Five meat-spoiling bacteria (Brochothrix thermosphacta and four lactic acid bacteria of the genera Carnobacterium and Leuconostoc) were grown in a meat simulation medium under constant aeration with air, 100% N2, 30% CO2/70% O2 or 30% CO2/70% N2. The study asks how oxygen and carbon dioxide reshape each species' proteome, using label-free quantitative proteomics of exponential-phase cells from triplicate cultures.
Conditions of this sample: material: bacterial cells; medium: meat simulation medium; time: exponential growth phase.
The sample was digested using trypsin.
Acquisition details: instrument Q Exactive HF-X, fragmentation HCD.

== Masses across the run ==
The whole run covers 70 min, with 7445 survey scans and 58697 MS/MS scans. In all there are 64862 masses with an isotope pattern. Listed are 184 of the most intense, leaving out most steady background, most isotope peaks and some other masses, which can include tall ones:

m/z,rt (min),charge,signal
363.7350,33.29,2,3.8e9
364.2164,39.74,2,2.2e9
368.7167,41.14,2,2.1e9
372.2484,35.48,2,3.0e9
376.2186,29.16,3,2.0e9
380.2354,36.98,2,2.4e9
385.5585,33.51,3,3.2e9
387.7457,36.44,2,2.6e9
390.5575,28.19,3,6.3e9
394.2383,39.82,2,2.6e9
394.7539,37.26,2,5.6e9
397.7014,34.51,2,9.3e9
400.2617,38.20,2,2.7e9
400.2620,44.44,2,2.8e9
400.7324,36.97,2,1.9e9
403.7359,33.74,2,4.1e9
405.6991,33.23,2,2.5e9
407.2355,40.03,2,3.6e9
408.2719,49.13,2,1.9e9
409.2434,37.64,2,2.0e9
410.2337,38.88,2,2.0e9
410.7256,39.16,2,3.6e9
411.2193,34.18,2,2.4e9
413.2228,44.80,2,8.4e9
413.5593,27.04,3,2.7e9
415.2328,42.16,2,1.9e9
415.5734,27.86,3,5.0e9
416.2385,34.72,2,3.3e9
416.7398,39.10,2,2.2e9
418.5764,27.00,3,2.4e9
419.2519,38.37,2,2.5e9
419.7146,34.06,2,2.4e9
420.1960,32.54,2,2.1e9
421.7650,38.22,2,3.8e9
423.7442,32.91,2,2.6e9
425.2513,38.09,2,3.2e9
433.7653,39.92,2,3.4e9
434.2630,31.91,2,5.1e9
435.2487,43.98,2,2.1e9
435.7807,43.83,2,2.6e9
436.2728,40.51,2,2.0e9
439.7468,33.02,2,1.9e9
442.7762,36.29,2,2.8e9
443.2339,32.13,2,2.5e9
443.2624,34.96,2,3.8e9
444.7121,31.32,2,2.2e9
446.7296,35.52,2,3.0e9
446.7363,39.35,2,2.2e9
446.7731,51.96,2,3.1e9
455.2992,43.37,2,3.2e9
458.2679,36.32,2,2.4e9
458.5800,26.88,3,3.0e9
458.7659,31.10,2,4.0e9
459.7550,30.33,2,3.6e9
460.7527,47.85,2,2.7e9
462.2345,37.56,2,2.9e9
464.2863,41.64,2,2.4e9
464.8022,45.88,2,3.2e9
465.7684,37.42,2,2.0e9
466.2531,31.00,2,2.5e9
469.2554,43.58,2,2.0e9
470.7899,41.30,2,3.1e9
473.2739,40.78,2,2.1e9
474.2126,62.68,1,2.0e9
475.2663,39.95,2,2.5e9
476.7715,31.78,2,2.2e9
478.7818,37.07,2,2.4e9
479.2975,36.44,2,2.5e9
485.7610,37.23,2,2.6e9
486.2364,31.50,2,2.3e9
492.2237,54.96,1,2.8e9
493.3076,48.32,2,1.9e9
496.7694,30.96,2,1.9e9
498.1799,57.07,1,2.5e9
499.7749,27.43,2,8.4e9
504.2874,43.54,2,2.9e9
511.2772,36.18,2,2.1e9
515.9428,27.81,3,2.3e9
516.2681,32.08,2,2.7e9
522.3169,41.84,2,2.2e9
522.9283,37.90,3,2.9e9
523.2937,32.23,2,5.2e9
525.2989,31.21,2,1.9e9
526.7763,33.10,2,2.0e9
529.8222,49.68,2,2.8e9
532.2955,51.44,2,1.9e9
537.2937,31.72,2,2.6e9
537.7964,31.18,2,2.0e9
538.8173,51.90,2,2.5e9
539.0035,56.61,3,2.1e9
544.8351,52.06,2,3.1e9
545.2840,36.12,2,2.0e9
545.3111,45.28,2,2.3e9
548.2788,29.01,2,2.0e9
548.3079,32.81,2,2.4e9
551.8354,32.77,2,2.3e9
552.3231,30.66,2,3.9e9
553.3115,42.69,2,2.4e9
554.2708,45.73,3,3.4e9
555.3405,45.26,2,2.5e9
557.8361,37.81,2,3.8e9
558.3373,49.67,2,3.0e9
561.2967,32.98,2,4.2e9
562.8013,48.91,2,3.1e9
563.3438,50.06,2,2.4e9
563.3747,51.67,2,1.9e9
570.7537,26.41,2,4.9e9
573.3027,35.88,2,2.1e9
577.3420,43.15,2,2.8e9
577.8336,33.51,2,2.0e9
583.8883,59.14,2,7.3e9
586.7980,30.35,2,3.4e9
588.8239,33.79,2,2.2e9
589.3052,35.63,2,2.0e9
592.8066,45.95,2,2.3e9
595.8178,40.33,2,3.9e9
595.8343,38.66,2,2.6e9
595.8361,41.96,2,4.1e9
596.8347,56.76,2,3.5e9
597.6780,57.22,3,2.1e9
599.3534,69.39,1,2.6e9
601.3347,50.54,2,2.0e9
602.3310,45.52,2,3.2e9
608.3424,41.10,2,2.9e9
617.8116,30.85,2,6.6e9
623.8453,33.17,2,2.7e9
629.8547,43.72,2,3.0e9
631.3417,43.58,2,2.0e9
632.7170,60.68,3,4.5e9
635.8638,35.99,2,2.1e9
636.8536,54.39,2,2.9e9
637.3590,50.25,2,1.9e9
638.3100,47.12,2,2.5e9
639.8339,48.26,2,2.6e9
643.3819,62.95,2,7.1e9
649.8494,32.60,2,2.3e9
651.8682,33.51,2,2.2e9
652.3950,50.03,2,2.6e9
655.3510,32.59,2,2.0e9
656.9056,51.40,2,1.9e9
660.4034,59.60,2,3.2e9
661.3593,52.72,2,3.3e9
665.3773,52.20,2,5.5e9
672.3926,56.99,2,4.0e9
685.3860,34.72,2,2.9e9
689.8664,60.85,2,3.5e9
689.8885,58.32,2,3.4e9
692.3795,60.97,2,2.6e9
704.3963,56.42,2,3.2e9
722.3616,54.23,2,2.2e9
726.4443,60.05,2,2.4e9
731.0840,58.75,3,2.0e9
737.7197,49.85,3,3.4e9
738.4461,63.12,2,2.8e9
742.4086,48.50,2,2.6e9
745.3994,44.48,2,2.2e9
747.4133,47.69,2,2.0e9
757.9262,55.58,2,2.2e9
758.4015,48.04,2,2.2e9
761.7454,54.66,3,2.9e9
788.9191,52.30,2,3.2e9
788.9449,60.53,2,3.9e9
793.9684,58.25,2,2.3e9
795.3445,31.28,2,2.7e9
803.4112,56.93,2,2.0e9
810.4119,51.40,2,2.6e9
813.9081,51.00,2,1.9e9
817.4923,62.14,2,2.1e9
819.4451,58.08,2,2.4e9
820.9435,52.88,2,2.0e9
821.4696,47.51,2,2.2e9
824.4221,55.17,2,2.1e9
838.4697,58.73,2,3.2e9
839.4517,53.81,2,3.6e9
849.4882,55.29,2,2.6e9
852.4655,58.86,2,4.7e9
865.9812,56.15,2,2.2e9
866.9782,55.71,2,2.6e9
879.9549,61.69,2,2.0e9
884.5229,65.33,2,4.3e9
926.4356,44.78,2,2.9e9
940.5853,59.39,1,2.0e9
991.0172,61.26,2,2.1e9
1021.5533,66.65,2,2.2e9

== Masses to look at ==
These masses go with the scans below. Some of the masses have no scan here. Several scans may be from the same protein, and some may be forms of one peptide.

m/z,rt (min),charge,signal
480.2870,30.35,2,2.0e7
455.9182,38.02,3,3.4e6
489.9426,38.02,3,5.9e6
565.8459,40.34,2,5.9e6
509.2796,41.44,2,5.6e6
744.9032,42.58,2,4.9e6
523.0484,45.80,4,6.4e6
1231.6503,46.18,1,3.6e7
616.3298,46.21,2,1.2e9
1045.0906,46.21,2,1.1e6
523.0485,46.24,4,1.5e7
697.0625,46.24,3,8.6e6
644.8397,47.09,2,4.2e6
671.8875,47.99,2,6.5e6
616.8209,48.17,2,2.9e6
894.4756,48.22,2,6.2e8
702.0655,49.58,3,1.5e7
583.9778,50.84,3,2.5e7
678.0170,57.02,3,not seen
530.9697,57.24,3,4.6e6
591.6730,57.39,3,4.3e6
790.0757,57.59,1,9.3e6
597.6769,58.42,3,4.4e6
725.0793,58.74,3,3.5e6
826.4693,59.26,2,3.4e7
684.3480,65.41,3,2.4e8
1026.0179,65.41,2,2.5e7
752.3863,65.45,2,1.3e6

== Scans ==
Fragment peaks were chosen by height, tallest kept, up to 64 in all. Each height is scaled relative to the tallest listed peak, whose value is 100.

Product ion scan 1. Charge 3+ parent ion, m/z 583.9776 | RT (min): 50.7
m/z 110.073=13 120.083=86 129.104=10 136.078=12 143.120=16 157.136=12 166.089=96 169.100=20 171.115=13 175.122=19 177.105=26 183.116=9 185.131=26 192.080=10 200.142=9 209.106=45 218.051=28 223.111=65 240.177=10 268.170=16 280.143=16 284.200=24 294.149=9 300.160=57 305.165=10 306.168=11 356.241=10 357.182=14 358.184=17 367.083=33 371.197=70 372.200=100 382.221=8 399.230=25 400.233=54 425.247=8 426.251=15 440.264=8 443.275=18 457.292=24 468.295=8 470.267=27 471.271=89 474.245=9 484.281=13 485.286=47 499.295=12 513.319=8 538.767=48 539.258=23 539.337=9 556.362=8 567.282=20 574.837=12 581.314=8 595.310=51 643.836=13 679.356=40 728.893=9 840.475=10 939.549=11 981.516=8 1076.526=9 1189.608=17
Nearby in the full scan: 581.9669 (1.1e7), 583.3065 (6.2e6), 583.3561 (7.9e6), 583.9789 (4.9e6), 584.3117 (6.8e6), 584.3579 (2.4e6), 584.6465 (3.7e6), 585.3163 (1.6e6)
Explained peaks:
Imm-H 110.07
Imm-F 120.08
y1+ 166.09
b2+ 209.11
y2+ 223.11
internal PAV 268.17
b3+ 280.14
y3+ 294.15
b10++ 474.25
b11++ 538.77
b12++ 595.31
b13++ 643.84
b14++ 679.36
b15++ 728.89
b11+ 1076.53
b12+ 1189.61
Plausible peptides:
1. AHASTTGIAHEIPAVAGF (confident, 99%)

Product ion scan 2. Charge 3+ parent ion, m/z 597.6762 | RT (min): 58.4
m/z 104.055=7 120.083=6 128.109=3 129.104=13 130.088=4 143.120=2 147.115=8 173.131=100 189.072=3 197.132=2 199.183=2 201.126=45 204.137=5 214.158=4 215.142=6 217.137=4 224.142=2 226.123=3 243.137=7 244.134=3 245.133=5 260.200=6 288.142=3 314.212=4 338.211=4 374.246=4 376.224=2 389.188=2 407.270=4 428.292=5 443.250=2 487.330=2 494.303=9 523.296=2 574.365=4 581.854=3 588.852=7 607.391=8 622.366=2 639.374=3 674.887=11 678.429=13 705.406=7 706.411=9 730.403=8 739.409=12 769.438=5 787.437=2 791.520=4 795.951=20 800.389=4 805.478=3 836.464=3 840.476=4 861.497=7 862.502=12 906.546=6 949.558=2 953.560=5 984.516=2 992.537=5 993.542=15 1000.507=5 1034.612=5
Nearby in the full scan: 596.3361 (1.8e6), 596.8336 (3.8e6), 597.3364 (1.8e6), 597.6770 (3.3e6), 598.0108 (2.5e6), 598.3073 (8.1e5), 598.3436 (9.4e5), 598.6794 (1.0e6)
Explained peaks:
Imm-F 120.08
y1-H2O+ 129.10
y1-NH3+ 130.09
y1+ 147.12
a2+ 173.13
b2+ 201.13
y3++ 204.14
internal LE-CO 215.14
internal LE 243.14
internal DK 244.13
y2+ 260.20
b3+ 314.21
y3+ 407.27
y4+ 494.30
y10++ 581.85
y5+ 607.39
y11++ 639.37
y12++ 674.89
y6+ 678.43
y13-H2O++ 730.40
y13++ 739.41
y14-NH3++ 787.44
y7+ 791.52
y14++ 795.95
y8+ 906.55
b9+ 1000.51
y9+ 1034.61
Plausible peptides:
1. SLLEADKQDLALSFLK (confident, 99%)
Probably co-isolated: SIMGVMSLGIGK (2+, m/z 596.83): y4+ 374.25, b4+ 389.19, y5+ 487.33, y6+ 574.37, y7+ 705.41, y9+ 861.50, y10+ 992.54

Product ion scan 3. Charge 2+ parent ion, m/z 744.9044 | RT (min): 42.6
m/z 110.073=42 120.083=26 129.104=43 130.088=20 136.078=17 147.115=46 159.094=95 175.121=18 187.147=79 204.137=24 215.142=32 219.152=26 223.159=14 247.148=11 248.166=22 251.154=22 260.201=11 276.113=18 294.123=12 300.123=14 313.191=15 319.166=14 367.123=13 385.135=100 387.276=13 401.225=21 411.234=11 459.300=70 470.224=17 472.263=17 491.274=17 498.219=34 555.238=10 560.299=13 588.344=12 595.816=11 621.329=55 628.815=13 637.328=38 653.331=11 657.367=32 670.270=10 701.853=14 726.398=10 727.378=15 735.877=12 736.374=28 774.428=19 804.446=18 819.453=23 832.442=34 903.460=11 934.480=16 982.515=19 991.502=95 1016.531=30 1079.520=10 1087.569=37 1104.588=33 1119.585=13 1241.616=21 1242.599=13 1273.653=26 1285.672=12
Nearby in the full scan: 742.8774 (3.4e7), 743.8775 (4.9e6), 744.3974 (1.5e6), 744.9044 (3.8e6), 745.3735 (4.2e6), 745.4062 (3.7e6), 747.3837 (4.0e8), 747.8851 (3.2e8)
Explained peaks:
y1-H2O+ 129.10
y1-NH3+ 130.09
y1+ 147.12
Imm-W 159.09
a2+ 187.15
b2+ 215.14
internal PSK 313.19
b3+ 401.23
y4+ 459.30
b4+ 472.26
y5+ 588.34
y10-NH3++ 628.82
y10++ 637.33
precursor-NH3++ 735.88
precursor-NH3++ isotope 736.37
y6+ 774.43
y8+ 1016.53
y9+ 1087.57
y10+ 1273.65
Plausible peptides:
1. TLWANQWEPSKK with an M+1 precursor (probable, 85%)

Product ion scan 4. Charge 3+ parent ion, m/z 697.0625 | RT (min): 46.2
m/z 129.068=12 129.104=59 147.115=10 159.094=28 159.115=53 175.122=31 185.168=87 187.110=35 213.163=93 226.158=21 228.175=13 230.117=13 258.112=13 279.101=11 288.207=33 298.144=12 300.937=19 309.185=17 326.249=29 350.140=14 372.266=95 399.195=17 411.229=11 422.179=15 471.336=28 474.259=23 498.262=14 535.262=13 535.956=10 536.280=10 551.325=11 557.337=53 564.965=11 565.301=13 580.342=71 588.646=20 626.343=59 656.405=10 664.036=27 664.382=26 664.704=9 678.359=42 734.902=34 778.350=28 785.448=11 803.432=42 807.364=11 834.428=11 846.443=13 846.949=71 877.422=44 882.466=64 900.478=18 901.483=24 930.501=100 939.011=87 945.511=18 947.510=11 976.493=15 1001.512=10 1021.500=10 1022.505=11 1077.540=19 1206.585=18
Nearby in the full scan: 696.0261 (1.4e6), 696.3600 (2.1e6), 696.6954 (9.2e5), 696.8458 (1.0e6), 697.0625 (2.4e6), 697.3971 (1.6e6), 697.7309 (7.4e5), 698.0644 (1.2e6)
Explained peaks:
y1+ 175.12
a2+ 185.17
b2+ 213.16
y2+ 288.21
b3+ 326.25
b11++ 580.34
y16+++ 588.65
y17+++ 626.34
y18+++ 664.04
y12++ 678.36
y13++ 734.90
y14++ 803.43
y15++ 846.95
y16++ 882.47
b17++ 901.48
y8+ 930.50
y17++ 939.01
Plausible peptides:
1. VLLASHLGRPN(deam)GEVVEELR (confident, 98%)

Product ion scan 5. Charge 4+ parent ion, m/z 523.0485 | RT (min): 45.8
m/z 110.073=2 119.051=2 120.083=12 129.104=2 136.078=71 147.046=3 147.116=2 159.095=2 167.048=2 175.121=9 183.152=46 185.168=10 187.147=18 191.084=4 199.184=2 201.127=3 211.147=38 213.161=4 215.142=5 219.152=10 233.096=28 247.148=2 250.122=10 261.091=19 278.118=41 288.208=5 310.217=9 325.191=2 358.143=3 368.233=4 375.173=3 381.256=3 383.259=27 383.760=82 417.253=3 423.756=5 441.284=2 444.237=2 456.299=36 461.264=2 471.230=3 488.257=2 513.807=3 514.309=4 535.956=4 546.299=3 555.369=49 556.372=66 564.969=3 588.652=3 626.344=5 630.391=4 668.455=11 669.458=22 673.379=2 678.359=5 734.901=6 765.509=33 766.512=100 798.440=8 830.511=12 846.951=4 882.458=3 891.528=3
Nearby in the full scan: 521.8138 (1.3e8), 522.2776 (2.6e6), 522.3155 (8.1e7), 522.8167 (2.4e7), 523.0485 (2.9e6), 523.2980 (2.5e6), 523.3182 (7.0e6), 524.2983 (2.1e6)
Explained peaks:
Imm-H 110.07
y1+ 175.12
a2+ 185.17
b2+ 213.16
y2+ 288.21
y3+ 417.25
b10-NH3++ 514.31
y14+++ 535.96
y4+ 546.30
y15+++ 564.97
y16+++ 588.65
y17+++ 626.34
b13++ 673.38
y12++ 678.36
y13++ 734.90
y15++ 846.95
y16++ 882.46
Plausible peptides:
1. VLLASHLGRPN(deam)GEVVEELR (possible, 40%)

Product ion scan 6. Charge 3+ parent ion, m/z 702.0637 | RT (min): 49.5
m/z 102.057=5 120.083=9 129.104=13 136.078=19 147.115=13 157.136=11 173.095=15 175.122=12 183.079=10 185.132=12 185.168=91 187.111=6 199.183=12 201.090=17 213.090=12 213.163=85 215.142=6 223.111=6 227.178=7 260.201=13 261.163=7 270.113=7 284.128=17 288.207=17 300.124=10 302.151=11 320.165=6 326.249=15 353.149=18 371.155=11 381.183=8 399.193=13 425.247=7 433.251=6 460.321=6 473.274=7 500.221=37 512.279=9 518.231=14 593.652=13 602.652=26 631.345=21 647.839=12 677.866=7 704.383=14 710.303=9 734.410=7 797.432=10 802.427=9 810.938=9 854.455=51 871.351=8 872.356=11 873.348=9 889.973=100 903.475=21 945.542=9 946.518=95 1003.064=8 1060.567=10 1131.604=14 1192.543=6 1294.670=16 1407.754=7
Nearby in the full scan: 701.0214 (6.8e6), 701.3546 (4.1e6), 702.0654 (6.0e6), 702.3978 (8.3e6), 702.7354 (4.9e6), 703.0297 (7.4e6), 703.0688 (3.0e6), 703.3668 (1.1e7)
Compared with scan 4, the neutral mass is about 15.00 Da heavier. Recurring here: scan 4's b2+, b3+, y1+ and y2+. Moved by the same mass, divided by the ion's charge: that scan's y14++ to 810.94, y15++ to 854.46, y16++ to 889.97, y16+++ to 593.65, y17++ to 946.52.
Explained peaks:
Imm-E 102.06
internal LA-CO 157.14
y1+ 175.12
internal LA 185.13
a2+ 185.17
internal LL-CO 199.18
b2+ 213.16
internal LL 227.18
y2+ 288.21
b3+ 326.25
y16+++ 593.65
y17+++ 631.35
y12++ 677.87
y13++ 734.41
y14-NH3++ 802.43
y14++ 810.94
y15++ 854.46
y16++ 889.97
y17++ 946.52
y18++ 1003.06
Plausible peptides:
1. VLLASH(ox)LGRPNGEVVEELR (probable, 90%)

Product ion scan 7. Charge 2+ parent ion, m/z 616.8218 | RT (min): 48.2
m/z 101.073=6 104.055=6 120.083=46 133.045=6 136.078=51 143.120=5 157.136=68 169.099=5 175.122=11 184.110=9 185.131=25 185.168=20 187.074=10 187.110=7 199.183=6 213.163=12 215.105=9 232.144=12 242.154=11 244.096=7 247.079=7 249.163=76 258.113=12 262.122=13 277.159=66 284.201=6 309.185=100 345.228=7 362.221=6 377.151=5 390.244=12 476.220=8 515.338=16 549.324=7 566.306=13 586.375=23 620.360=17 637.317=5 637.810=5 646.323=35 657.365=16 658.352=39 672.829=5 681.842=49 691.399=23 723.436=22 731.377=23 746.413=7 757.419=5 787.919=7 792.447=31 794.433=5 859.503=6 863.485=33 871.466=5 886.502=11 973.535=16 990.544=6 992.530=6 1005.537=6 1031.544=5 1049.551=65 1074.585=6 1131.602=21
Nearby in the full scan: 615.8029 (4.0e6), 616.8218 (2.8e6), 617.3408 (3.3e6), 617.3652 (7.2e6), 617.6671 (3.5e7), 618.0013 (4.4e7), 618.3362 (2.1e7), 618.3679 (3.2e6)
Explained peaks:
Imm-F 120.08
a2+ 187.11
b2+ 215.11
b4+ 476.22
y6+ 658.35
y7+ 757.42
y8+ 871.47
Plausible peptides:
1. VDFNVPLQ(deam)DGK (unlikely, 30%)

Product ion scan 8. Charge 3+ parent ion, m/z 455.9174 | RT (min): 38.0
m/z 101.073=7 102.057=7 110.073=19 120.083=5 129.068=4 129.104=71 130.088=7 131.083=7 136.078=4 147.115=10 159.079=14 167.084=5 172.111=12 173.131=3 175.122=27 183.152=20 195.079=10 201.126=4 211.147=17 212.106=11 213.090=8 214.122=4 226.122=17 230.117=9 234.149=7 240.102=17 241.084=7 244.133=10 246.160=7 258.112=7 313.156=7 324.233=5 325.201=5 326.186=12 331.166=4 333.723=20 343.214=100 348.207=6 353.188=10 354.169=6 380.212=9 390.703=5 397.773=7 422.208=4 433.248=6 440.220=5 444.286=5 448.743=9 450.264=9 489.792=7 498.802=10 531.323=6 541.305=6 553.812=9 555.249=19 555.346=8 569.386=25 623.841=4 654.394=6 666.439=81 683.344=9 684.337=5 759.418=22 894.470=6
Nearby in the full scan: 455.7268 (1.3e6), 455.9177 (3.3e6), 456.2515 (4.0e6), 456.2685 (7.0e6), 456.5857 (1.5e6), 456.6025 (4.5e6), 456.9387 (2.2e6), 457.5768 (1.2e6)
Explained peaks:
Imm-H 110.07
y1-H2O+ 129.10
y1-NH3+ 130.09
a2+ 131.08
y1+ 147.12
b2+ 159.08
y2+ 234.15
y7++ 380.21
y4+ 444.29
y8++ 448.74
y5+ 531.32
y10++ 553.81
y12-H2O++ 623.84
y7+ 759.42
Plausible peptides:
1. TGTPLHPMSPLSK (probable, 95%)

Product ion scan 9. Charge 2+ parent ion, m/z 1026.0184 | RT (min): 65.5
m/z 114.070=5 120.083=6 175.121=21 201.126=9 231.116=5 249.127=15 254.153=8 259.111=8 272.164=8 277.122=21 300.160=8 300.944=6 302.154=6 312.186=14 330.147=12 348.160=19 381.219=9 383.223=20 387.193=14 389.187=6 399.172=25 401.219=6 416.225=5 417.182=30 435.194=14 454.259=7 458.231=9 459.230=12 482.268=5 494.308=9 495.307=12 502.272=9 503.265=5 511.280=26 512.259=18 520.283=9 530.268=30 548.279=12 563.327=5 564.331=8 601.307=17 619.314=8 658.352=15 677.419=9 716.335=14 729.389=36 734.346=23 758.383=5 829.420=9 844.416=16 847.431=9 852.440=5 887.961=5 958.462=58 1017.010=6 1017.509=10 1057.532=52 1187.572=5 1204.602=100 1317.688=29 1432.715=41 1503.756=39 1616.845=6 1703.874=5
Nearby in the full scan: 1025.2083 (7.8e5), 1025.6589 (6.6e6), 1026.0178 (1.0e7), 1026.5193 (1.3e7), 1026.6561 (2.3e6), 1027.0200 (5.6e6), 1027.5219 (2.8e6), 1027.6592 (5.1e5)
Explained peaks:
Imm-F 120.08
y1+ 175.12
internal SL 201.13
a2+ 249.13
internal ASL-H2O 254.15
b2-H2O+ 259.11
internal ASL 272.16
b2+ 277.12
internal LAD 300.16
b3-H2O+ 330.15
b3+ 348.16
y3+ 383.22
internal SLAD 387.19
b4-H2O+ 417.18
b4+ 435.19
y4+ 454.26
y5+ 511.28
a5+ 520.28
b5-H2O+ 530.27
b5+ 548.28
b6-H2O+ 601.31
b6+ 619.31
y6+ 658.35
b7-H2O+ 716.34
y7+ 729.39
b7+ 734.35
b8-H2O+ 829.42
y8+ 844.42
b8+ 847.43
y16++ 852.44
y17++ 887.96
y9+ 958.46
precursor-H2O++ 1017.01
precursor-NH3++ 1017.51
y10+ 1057.53
y11-NH3+ 1187.57
y11+ 1204.60
y12+ 1317.69
y13+ 1432.72
y14+ 1503.76
y15+ 1616.85
y16+ 1703.87
Plausible peptides:
1. EFASLADIFVNDAFGAAHR (confident, 99%)

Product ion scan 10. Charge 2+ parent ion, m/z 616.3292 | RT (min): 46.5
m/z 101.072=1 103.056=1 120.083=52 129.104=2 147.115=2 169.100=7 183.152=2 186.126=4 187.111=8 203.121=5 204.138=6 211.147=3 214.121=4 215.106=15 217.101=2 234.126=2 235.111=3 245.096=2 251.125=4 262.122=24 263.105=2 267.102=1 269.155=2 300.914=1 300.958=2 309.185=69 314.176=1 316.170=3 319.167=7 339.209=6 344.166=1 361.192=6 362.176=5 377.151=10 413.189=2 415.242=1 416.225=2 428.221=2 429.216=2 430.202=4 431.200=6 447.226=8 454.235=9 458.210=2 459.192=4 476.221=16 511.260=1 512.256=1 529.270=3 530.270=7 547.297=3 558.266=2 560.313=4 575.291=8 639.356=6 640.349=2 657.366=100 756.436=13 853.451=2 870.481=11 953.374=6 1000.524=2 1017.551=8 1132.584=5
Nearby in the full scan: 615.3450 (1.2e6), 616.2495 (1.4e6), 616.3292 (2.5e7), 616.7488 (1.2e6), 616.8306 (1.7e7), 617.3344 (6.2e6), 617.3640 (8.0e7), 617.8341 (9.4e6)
Explained peaks:
Imm-Q 101.07
Imm-F 120.08
y1-H2O+ 129.10
y1+ 147.12
internal PL-CO 183.15
y2-H2O+ 186.13
a2+ 187.11
y2+ 204.14
internal PL 211.15
internal NV 214.12
b2+ 215.11
internal FN-CO 234.13
internal DF-CO 235.11
internal FN 262.12
internal DF 263.11
y3+ 319.17
internal PLQ 339.21
b3-H2O+ 344.17
internal FNV 361.19
b3+ 362.18
internal DFN 377.15
y4-H2O+ 429.22
y4-NH3+ 430.20
y4+ 447.23
internal PLQD 454.24
b4-H2O+ 458.21
b4-NH3+ 459.19
b4+ 476.22
internal PLQDG 511.26
a5+ 547.30
b5-NH3+ 558.27
y5+ 560.31
b5+ 575.29
y6-H2O+ 639.36
y6+ 657.37
y7+ 756.44
y8-NH3+ 853.45
y8+ 870.48
y9-NH3+ 1000.52
y9+ 1017.55
y10+ 1132.58
Plausible peptides:
1. VDFNVPLQDGK (confident, 99%)

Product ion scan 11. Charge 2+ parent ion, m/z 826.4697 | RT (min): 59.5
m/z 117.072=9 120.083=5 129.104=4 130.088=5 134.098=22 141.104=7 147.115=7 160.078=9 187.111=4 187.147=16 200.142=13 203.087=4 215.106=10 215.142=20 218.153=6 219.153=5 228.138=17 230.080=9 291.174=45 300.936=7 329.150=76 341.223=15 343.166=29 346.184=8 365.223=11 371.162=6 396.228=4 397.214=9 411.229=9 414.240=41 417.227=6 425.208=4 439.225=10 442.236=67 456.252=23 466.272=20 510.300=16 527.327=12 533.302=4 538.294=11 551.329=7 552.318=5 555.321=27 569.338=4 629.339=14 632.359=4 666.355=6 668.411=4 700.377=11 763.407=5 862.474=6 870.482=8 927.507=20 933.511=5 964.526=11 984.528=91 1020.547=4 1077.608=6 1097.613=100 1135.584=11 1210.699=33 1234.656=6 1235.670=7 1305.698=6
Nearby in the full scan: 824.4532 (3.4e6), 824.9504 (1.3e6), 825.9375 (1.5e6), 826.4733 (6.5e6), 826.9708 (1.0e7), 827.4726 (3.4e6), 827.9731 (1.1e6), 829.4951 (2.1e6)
Explained peaks:
Imm-F 120.08
y1-H2O+ 129.10
y1-NH3+ 130.09
y1+ 147.12
a2+ 187.11
y2-H2O+ 200.14
b2+ 215.11
y2+ 218.15
internal NL 228.14
internal DN 230.08
b3+ 329.15
internal NLI 341.22
internal DNL 343.17
y3+ 365.22
a4+ 414.24
b4-NH3+ 425.21
b4+ 442.24
internal DNLI 456.25
y4+ 466.27
a5+ 527.33
b5-NH3+ 538.29
b5+ 555.32
y5+ 629.34
b6+ 668.41
y6+ 700.38
y8+ 870.48
y9+ 927.51
y10+ 984.53
y11+ 1097.61
y12+ 1210.70
Plausible peptides:
1. VDNLIIGGGLAYTFAK (confident, 99%)
Probably co-isolated: TLMAVDSAVMVIDSAK (2+, m/z 825.93): b2+ 215.14, b3+ 346.18, y5+ 533.30, y7+ 763.41, y10+ 1020.55, y11+ 1135.58, y12+ 1234.66, y13+ 1305.70

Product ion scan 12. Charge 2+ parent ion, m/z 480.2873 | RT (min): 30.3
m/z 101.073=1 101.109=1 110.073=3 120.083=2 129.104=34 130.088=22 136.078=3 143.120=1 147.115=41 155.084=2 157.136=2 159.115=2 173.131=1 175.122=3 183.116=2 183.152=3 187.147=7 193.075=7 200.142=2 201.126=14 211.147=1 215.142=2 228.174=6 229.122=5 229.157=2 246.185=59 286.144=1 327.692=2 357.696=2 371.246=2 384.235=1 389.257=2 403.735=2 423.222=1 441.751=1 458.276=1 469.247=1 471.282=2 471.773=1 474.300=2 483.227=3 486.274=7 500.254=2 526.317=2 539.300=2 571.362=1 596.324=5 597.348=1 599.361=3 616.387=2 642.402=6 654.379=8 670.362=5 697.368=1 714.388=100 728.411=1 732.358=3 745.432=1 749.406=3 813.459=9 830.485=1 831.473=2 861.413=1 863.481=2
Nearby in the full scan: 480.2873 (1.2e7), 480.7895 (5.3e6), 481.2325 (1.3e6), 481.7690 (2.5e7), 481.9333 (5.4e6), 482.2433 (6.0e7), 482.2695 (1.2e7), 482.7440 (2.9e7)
Explained peaks:
Imm-K 101.11
y1-H2O+ 129.10
y1-NH3+ 130.09
y1+ 147.12
a2+ 187.15
internal DI-CO 201.13
b2+ 215.14
y2-H2O+ 228.17
internal DI 229.12
y2-NH3+ 229.16
y2+ 246.19
b6++ 357.70
b3+ 371.25
a4+ 458.28
b4-NH3+ 469.25
precursor-H2O++ 471.28
precursor-NH3++ 471.77
y4+ 474.30
b4+ 486.27
internal RDID 500.25
a5+ 571.36
b5+ 599.36
b6-NH3+ 697.37
b6+ 714.39
y6-NH3+ 728.41
y6+ 745.43
b7+ 813.46
Plausible peptides:
1. TIRDIDVK (confident, 99%)

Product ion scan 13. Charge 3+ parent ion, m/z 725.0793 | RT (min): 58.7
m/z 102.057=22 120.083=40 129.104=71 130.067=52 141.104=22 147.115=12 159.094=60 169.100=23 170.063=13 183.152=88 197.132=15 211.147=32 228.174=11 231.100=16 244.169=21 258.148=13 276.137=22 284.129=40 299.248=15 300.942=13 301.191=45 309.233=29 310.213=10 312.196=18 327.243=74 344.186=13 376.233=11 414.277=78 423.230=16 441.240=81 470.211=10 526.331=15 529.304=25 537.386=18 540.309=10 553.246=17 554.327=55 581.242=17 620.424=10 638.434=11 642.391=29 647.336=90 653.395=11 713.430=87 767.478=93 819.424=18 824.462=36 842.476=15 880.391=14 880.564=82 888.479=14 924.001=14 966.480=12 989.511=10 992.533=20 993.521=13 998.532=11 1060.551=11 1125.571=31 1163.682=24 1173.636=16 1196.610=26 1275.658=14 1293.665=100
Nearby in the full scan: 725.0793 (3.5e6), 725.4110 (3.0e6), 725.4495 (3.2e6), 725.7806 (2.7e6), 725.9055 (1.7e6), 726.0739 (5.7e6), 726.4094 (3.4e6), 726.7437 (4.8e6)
Explained peaks:
Imm-E 102.06
y1-H2O+ 129.10
internal PA-CO 141.10
y1+ 147.12
Imm-W 159.09
internal PA 169.10
internal VP 197.13
b2-NH3+ 211.15
b2+ 228.17
internal TE 231.10
y2+ 244.17
internal PAD 284.13
a3+ 299.25
y3+ 301.19
b3-H2O+ 309.23
internal PIT 312.20
b3+ 327.24
internal ITE 344.19
y4+ 414.28
internal PITE 441.24
internal PADW 470.21
y5+ 529.30
b5+ 537.39
internal PITEI 554.33
internal PADWE(-h2o) 581.24
b6-H2O+ 620.42
b6+ 638.43
y6+ 642.39
y12++ 647.34
y7+ 713.43
b7+ 767.48
y8+ 824.46
b8+ 880.56
y17++ 924.00
y9-H2O+ 992.53
y9-NH3+ 993.52
y10+ 1125.57
b11+ 1163.68
y11+ 1196.61
y12-H2O+ 1275.66
y12+ 1293.67
Plausible peptides:
1. KVVPITEIPADWE(-h2o)ALDIGPK (likely, 80%)

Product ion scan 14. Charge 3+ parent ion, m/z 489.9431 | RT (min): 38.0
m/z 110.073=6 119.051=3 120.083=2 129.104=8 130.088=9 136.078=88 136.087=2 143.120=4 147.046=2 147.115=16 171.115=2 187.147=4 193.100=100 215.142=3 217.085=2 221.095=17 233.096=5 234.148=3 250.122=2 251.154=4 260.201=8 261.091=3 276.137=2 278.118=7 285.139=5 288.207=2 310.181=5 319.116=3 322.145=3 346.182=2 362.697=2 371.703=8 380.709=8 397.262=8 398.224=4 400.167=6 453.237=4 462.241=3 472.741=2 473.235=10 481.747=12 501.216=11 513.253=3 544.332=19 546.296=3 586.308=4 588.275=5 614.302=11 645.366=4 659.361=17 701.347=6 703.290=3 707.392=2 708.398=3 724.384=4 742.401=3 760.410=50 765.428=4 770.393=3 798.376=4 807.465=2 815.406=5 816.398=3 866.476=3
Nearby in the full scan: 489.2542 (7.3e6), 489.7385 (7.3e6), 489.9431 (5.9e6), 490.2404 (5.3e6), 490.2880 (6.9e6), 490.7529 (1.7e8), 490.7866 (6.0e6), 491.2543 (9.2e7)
Explained peaks:
a2+ 143.12
b2+ 171.12
y2+ 288.21
b7++ 362.70
y4+ 546.30
y5+ 645.37
b7+ 724.38
Plausible peptides:
1. LGRPNGEVVEELR (possible, 60%)

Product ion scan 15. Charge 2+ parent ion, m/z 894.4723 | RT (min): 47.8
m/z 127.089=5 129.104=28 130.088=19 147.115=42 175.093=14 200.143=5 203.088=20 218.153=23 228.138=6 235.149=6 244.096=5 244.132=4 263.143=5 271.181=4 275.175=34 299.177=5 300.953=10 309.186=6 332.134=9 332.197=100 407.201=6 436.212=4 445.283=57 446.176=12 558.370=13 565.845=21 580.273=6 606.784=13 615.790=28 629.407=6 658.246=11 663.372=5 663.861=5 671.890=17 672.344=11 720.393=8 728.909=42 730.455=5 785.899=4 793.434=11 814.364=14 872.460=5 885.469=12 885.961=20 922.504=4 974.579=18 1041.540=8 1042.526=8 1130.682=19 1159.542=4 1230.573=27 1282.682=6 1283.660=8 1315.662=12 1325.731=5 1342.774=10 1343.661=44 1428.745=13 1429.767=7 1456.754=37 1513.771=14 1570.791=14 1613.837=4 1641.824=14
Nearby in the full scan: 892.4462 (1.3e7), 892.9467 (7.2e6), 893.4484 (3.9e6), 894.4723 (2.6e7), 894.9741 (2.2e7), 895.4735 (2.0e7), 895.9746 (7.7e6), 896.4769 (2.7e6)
Explained peaks:
y1-H2O+ 129.10
y1-NH3+ 130.09
y1+ 147.12
a2+ 175.09
y2-H2O+ 200.14
b2+ 203.09
y2+ 218.15
internal IGG 228.14
internal EN 244.10
y3+ 275.18
internal IGGA 299.18
b3+ 332.13
y4+ 332.20
y5+ 445.28
b4+ 446.18
y6+ 558.37
y11++ 565.85
b10++ 580.27
b11-H2O++ 606.78
b11++ 615.79
y7+ 629.41
y13-NH3++ 663.37
y13++ 671.89
y14-NH3++ 720.39
y14++ 728.91
y8+ 730.46
b15++ 785.90
y15++ 793.43
b7+ 814.36
precursor-H2O++ 885.47
precursor-NH3++ 885.96
y10+ 974.58
y11+ 1130.68
b10+ 1159.54
b11+ 1230.57
a12+ 1315.66
y13-NH3+ 1325.73
y13+ 1342.77
b12+ 1343.66
a13+ 1428.75
b13+ 1456.75
b14+ 1513.77
b15+ 1570.79
a16+ 1613.84
b16+ 1641.82
Plausible peptides:
1. AMENPDRPFTAIIGGAK (confident, 99%)

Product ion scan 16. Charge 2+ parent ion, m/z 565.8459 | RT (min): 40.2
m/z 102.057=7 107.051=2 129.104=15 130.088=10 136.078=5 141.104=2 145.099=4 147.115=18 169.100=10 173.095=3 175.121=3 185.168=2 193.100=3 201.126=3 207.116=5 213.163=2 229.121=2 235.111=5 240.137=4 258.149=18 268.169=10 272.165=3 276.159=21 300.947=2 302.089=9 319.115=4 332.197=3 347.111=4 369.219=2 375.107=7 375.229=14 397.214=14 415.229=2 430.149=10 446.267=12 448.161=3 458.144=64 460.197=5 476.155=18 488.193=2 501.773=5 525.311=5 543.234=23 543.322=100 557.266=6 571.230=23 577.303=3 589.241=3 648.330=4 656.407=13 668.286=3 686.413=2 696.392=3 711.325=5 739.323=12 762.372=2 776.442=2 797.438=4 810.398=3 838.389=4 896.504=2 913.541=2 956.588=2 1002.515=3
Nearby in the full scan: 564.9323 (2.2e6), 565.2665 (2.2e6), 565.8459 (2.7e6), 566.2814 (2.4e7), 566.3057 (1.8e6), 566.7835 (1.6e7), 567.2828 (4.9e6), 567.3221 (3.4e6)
Explained peaks:
y1-NH3+ 130.09
y1+ 147.12
y2-NH3+ 201.13
y3-NH3+ 258.15
y4+ 332.20
b9-NH3+ 896.50
b9+ 913.54
Plausible peptides:
1. RPFTAIIGGAK (unlikely, 35%)

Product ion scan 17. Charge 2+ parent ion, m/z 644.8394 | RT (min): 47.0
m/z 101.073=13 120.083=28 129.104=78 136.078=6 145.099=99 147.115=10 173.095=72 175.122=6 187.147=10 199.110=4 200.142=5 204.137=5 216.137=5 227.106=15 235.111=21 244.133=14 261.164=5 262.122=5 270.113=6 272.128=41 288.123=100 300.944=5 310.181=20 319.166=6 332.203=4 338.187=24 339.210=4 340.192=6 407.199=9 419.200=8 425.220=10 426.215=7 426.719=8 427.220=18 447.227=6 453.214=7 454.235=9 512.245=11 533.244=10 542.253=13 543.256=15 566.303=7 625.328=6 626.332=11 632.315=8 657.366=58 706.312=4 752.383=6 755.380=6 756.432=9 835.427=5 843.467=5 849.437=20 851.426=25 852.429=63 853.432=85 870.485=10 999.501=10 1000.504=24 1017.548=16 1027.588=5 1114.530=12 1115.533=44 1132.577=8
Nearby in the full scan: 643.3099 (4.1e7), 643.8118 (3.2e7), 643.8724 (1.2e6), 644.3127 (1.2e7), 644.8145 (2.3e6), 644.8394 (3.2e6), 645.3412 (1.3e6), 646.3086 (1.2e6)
Against scan 10, this peptide measures about 57.02 Da heavier. The peaks in common include scan 10's y2+, y3+, y4+, y6+, y7+, y8+, y9+ and y10+. Moved by the same mass: that scan's b2+ to 272.13, b3+ to 419.20, b4+ to 533.24, b5+ to 632.32.
Explained peaks:
Imm-Q 101.07
Imm-F 120.08
a1+ 129.10
y1+ 147.12
y2+ 204.14
a2+ 244.13
internal FN 262.12
b2+ 272.13
y3+ 319.17
internal PLQ 339.21
b3+ 419.20
y4+ 447.23
internal PLQD 454.24
b4+ 533.24
b5+ 632.32
y6+ 657.37
y7+ 756.43
y8+ 870.49
y9+ 1017.55
y10+ 1132.58
Plausible peptides:
1. (cam)-VDFNVPLQDGK (probable, 85%)

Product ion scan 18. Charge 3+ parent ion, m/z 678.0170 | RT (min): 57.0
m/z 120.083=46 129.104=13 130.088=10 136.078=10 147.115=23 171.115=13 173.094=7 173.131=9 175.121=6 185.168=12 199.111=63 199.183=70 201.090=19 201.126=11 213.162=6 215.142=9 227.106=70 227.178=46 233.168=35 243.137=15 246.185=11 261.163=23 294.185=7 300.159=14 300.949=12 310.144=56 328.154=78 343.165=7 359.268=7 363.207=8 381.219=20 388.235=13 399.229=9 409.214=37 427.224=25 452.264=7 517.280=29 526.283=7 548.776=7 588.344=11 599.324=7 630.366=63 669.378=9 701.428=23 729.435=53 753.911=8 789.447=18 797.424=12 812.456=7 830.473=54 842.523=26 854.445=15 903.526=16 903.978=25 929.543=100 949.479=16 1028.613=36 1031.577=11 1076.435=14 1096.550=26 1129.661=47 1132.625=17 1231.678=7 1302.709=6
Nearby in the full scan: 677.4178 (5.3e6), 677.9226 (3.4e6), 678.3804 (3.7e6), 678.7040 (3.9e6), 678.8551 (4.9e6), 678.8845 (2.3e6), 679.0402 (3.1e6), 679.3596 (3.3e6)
Explained peaks:
a2+ 173.09
y1+ 175.12
b2+ 201.09
y3+ 388.24
y4+ 517.28
y5+ 630.37
y6+ 729.44
y7+ 842.52
b10+ 1076.44
Plausible peptides:
1. AEIETMNDGDILVLENVR with an M+1 precursor (probable, 90%)

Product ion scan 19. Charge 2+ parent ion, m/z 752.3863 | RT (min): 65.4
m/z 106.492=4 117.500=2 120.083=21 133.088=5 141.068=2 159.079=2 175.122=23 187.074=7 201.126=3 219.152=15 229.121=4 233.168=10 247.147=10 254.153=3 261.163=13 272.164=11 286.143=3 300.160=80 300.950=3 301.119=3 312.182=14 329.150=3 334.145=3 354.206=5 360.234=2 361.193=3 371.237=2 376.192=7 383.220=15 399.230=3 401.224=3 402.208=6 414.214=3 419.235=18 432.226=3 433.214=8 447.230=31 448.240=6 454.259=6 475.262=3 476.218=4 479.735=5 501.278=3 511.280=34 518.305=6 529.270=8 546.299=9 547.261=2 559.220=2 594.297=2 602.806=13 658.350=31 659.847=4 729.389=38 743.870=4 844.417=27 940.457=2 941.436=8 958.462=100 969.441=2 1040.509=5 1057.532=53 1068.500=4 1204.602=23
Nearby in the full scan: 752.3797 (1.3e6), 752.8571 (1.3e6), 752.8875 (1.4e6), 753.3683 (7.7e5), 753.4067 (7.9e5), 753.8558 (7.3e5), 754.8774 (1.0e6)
Relative to scan 9, the neutral mass is about 547.26 Da lighter. Recurring here: scan 9's y4+, y5+, y6+, y7+, y8+, y9+, y10+ and y11+. Moved by the same mass: scan 9's b8+ to 300.16 (b3+ here).
Explained peaks:
Imm-F 120.08
a2+ 159.08
y1+ 175.12
b2+ 187.07
internal DI-CO 201.13
internal FV-CO 219.15
internal DI 229.12
internal IF-CO 233.17
internal FV 247.15
internal IF 261.16
a3+ 272.16
b3+ 300.16
internal NDA 301.12
y2+ 312.18
internal VND 329.15
internal DAF 334.15
internal IFV 360.23
internal FVN 361.19
internal DIF 376.19
y3+ 383.22
a4+ 419.24
b4+ 447.23
y4+ 454.26
internal DIFV 475.26
internal FVND 476.22
y9++ 479.74
y5+ 511.28
a5+ 518.31
y10++ 529.27
b5+ 546.30
y11-NH3++ 594.30
y11++ 602.81
y6+ 658.35
y7+ 729.39
precursor-NH3++ 743.87
y8+ 844.42
y9-H2O+ 940.46
y9-NH3+ 941.44
y9+ 958.46
y10-NH3+ 1040.51
y10+ 1057.53
y11+ 1204.60
Plausible peptides:
1. ADIFVNDAFGAAHR (confident, 99%)

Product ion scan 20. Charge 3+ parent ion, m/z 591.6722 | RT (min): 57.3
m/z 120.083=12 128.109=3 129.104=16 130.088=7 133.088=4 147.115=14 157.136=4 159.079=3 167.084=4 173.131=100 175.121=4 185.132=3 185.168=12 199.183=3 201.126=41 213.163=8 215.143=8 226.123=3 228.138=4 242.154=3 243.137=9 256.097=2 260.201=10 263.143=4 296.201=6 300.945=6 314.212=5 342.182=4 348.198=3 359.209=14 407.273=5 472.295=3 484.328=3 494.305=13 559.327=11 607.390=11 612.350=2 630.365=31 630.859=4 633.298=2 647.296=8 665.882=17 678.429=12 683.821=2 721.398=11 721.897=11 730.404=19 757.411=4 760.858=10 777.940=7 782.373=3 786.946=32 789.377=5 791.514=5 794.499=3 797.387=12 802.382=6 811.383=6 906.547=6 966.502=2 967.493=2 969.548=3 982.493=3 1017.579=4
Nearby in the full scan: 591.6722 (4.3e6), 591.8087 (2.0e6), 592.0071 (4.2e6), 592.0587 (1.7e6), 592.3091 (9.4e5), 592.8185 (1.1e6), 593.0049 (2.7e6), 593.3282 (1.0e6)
Compared with scan 2, this peptide measures about 18.01 Da lighter. The peaks in common include scan 2's y1+, y2+, y3+, y4+, y5+, y6+, y7+ and y8+. Shifted by that mass, divided by the ion's charge: scan 2's b9+ to 982.49, y11++ to 630.37, y12++ to 665.88, y13++ to 730.40, y14++ to 786.95.
Explained peaks:
Imm-F 120.08
y1-H2O+ 129.10
y1-NH3+ 130.09
y1+ 147.12
internal LA-CO 157.14
a2+ 173.13
internal LA 185.13
b2+ 201.13
internal LE-CO 215.14
internal D(-h2o)K 226.12
internal LE 243.14
y2+ 260.20
b3-H2O+ 296.20
b3+ 314.21
internal LSF 348.20
y3+ 407.27
y4+ 494.31
y5+ 607.39
y11++ 630.37
y12++ 665.88
y6+ 678.43
b7-H2O+ 721.40
y13-NH3++ 721.90
y13++ 730.40
b14++ 757.41
y14-H2O++ 777.94
y14++ 786.95
y7+ 791.51
y8+ 906.55
b9+ 982.49
y9-NH3+ 1017.58
Plausible peptides:
1. SLLEAD(-h2o)KQDLALSFLK (probable, 90%)

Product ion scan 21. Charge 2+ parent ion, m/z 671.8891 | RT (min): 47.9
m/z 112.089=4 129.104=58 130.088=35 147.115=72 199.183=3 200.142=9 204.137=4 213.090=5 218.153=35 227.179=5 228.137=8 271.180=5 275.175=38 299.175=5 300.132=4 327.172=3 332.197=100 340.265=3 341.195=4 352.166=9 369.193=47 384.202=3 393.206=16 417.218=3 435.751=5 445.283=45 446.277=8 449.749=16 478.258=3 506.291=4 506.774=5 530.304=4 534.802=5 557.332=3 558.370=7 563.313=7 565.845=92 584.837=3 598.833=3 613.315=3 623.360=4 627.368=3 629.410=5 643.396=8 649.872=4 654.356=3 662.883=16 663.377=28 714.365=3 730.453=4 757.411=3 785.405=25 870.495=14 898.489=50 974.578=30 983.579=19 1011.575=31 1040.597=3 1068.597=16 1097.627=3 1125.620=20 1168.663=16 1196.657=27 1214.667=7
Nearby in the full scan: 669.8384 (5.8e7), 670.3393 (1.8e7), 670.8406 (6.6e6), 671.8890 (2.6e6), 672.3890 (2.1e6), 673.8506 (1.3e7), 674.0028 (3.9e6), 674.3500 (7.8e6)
Compared with scan 15, the neutral mass is about 445.17 Da lighter. Shared peaks include that scan's y3+, y4+, y5+, y6+, y7+, y8+, y10+ and y11++. Moved by the same mass, divided by the ion's charge: that scan's b7+ to 369.19 (b3+ here), b10+ to 714.37 (b6+ here), b11+ to 785.41 (b7+ here), b11++ to 393.21 (b7++ here), b12+ to 898.49 (b8+ here).
Explained peaks:
Imm-R-NH3 112.09
y1-H2O+ 129.10
y1-NH3+ 130.09
y1+ 147.12
internal II-CO 199.18
y2-H2O+ 200.14
b2+ 213.09
y2+ 218.15
internal II 227.18
internal IGG 228.14
y3+ 275.18
internal IGGA 299.18
y4+ 332.20
a3+ 341.20
b3-NH3+ 352.17
b3+ 369.19
b7-H2O++ 384.20
b7++ 393.21
internal PFTA 417.22
y5+ 445.28
b8++ 449.75
b9++ 506.29
internal PFTAI 530.30
b10++ 534.80
y11-NH3++ 557.33
y6+ 558.37
b11++ 563.31
y11++ 565.85
b12++ 598.83
b5+ 613.32
y12++ 623.36
y7+ 629.41
precursor-H2O++ 662.88
precursor-NH3++ 663.38
b6+ 714.37
y8+ 730.45
a7+ 757.41
b7+ 785.41
a8+ 870.50
b8+ 898.49
y10+ 974.58
a9+ 983.58
b9+ 1011.58
a10+ 1040.60
b10+ 1068.60
a11+ 1097.63
b11+ 1125.62
a12+ 1168.66
b12+ 1196.66
Plausible peptides:
1. PDRPFTAIIGGAK (confident, 99%)

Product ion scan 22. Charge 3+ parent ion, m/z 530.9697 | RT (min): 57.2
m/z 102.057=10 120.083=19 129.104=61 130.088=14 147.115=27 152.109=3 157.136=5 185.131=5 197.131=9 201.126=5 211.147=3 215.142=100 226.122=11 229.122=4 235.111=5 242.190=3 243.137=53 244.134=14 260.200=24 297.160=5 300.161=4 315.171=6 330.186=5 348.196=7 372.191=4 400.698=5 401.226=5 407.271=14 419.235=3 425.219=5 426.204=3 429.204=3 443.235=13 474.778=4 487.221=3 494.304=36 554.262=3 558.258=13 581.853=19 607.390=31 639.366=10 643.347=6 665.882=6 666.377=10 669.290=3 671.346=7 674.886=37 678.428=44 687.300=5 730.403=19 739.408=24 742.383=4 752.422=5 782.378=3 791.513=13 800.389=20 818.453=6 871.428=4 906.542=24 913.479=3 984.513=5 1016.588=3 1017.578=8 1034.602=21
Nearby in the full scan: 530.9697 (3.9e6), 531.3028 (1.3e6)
Compared with scan 2, this peptide measures about 200.12 Da lighter. Shared peaks include that scan's y6+, y7+, y8+, y9+, y10++, y11++, y12++ and y13++. Moved by the same mass: scan 2's b9+ to 800.39 (b7+ here).
Explained peaks:
Imm-E 102.06
Imm-F 120.08
y1-H2O+ 129.10
y1-NH3+ 130.09
y1+ 147.12
internal LA-CO 157.14
internal LA 185.13
internal LS 201.13
a2+ 215.14
internal DL 229.12
internal SF 235.11
y2-H2O+ 242.19
b2+ 243.14
internal DK 244.13
y2+ 260.20
internal DLA 300.16
internal ADK 315.17
internal LSF-H2O 330.19
internal LSF 348.20
internal DKQ 372.19
b7++ 400.70
y3+ 407.27
internal ALSF 419.24
b4+ 429.20
internal DKQD 487.22
y4+ 494.30
y10++ 581.85
y5+ 607.39
y11++ 639.37
y12-H2O++ 665.88
y12-NH3++ 666.38
y12++ 674.89
y6+ 678.43
y13-H2O++ 730.40
y13++ 739.41
b7-H2O+ 782.38
y7+ 791.51
b7+ 800.39
y8+ 906.54
b8+ 913.48
b9+ 984.51
y9-H2O+ 1016.59
y9-NH3+ 1017.58
y9+ 1034.60
Plausible peptides:
1. LEADKQDLALSFLK (confident, 99%)

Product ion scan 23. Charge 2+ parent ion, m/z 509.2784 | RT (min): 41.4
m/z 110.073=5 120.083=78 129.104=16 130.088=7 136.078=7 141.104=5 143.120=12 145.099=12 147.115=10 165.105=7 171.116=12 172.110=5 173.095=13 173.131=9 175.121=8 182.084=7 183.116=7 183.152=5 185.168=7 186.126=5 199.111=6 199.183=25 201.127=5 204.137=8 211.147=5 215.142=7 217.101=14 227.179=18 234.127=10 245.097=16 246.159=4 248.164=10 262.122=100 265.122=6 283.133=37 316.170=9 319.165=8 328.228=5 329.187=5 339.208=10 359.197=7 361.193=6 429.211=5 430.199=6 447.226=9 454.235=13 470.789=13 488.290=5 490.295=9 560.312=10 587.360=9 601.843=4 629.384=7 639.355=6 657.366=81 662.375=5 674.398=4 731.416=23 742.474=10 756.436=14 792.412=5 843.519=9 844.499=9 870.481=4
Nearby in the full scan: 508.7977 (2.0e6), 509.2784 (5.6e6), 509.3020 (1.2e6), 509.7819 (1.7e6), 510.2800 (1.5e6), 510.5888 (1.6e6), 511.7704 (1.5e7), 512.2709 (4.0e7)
Relative to scan 10, this peptide measures about 214.10 Da lighter. Recurring here: that scan's y1+, y2+, y3+, y4+, y5+, y6+, y7+ and y8+. Shifted by that mass: scan 10's b4+ to 262.12 (b2+ here), b5+ to 361.19 (b3+ here).
Explained peaks:
Imm-F 120.08
y1-H2O+ 129.10
y1-NH3+ 130.09
y1+ 147.12
internal PL-CO 183.15
y2-H2O+ 186.13
y2+ 204.14
internal PL 211.15
a2+ 234.13
b2-NH3+ 245.10
b2+ 262.12
y3+ 319.17
y6++ 329.19
internal PLQ 339.21
b3+ 361.19
y4-H2O+ 429.21
y4-NH3+ 430.20
y4+ 447.23
internal PLQD 454.24
y5+ 560.31
y6-H2O+ 639.36
y6+ 657.37
y7+ 756.44
y8+ 870.48
Plausible peptides:
1. FNVPLQDGK (confident, 99%)

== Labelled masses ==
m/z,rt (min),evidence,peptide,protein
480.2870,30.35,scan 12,TIRDIDVK,pgk
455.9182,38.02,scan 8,TGTPLHPMSPLSK,gntK
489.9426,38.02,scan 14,LGRPNGEVVEELR (uncertain),"pgk, if the peptide is right"
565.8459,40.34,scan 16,RPFTAIIGGAK (only a guess),"pgk, if the peptide is right"
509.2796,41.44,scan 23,FNVPLQDGK,pgk
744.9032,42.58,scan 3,TLWANQWEPSKK with an M+1 precursor,sau3AIM
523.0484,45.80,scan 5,VLLASHLGRPN(deam)GEVVEELR (only a guess),"pgk, if the peptide is right"
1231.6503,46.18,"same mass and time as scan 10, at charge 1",VDFNVPLQDGK,pgk
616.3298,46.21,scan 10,VDFNVPLQDGK,pgk
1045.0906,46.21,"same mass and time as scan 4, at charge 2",VLLASHLGRPN(deam)GEVVEELR,pgk
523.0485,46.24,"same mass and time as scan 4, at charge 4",VLLASHLGRPN(deam)GEVVEELR,pgk
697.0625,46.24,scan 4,VLLASHLGRPN(deam)GEVVEELR,pgk
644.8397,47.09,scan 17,(cam)-VDFNVPLQDGK,pgk
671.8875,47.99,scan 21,PDRPFTAIIGGAK,pgk
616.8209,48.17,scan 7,VDFNVPLQ(deam)DGK (only a guess),"pgk, if the peptide is right"
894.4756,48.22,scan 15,AMENPDRPFTAIIGGAK,pgk
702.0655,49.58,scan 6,VLLASH(ox)LGRPNGEVVEELR,pgk
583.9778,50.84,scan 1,AHASTTGIAHEIPAVAGF,pgk
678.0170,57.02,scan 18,AEIETMNDGDILVLENVR with an M+1 precursor,pgk
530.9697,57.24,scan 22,LEADKQDLALSFLK,pgk
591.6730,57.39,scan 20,SLLEAD(-h2o)KQDLALSFLK,pgk
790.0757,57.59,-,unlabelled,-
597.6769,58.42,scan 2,SLLEADKQDLALSFLK,pgk
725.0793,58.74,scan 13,KVVPITEIPADWE(-h2o)ALDIGPK (uncertain),"pgk, if the peptide is right"
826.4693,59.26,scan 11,VDNLIIGGGLAYTFAK,pgk
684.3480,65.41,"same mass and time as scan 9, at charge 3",EFASLADIFVNDAFGAAHR,pgk
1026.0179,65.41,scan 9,EFASLADIFVNDAFGAAHR,pgk
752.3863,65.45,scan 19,ADIFVNDAFGAAHR,pgk

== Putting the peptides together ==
- Scans 1, 2, 4, 6, 9, 10, 11, 12, 15, 17, 18, 19, 20, 21, 22 and 23: 13 peptides of Phosphoglycerate kinase (pgk, A0A1D2KJJ8). These scans cover residues 5-12, 20-30, 54-72, 101-118, 133-169, 181-197, 212-227 and 236-251 of its 393 residues. Scans 5, 7, 13, 14 and 16 may belong here too.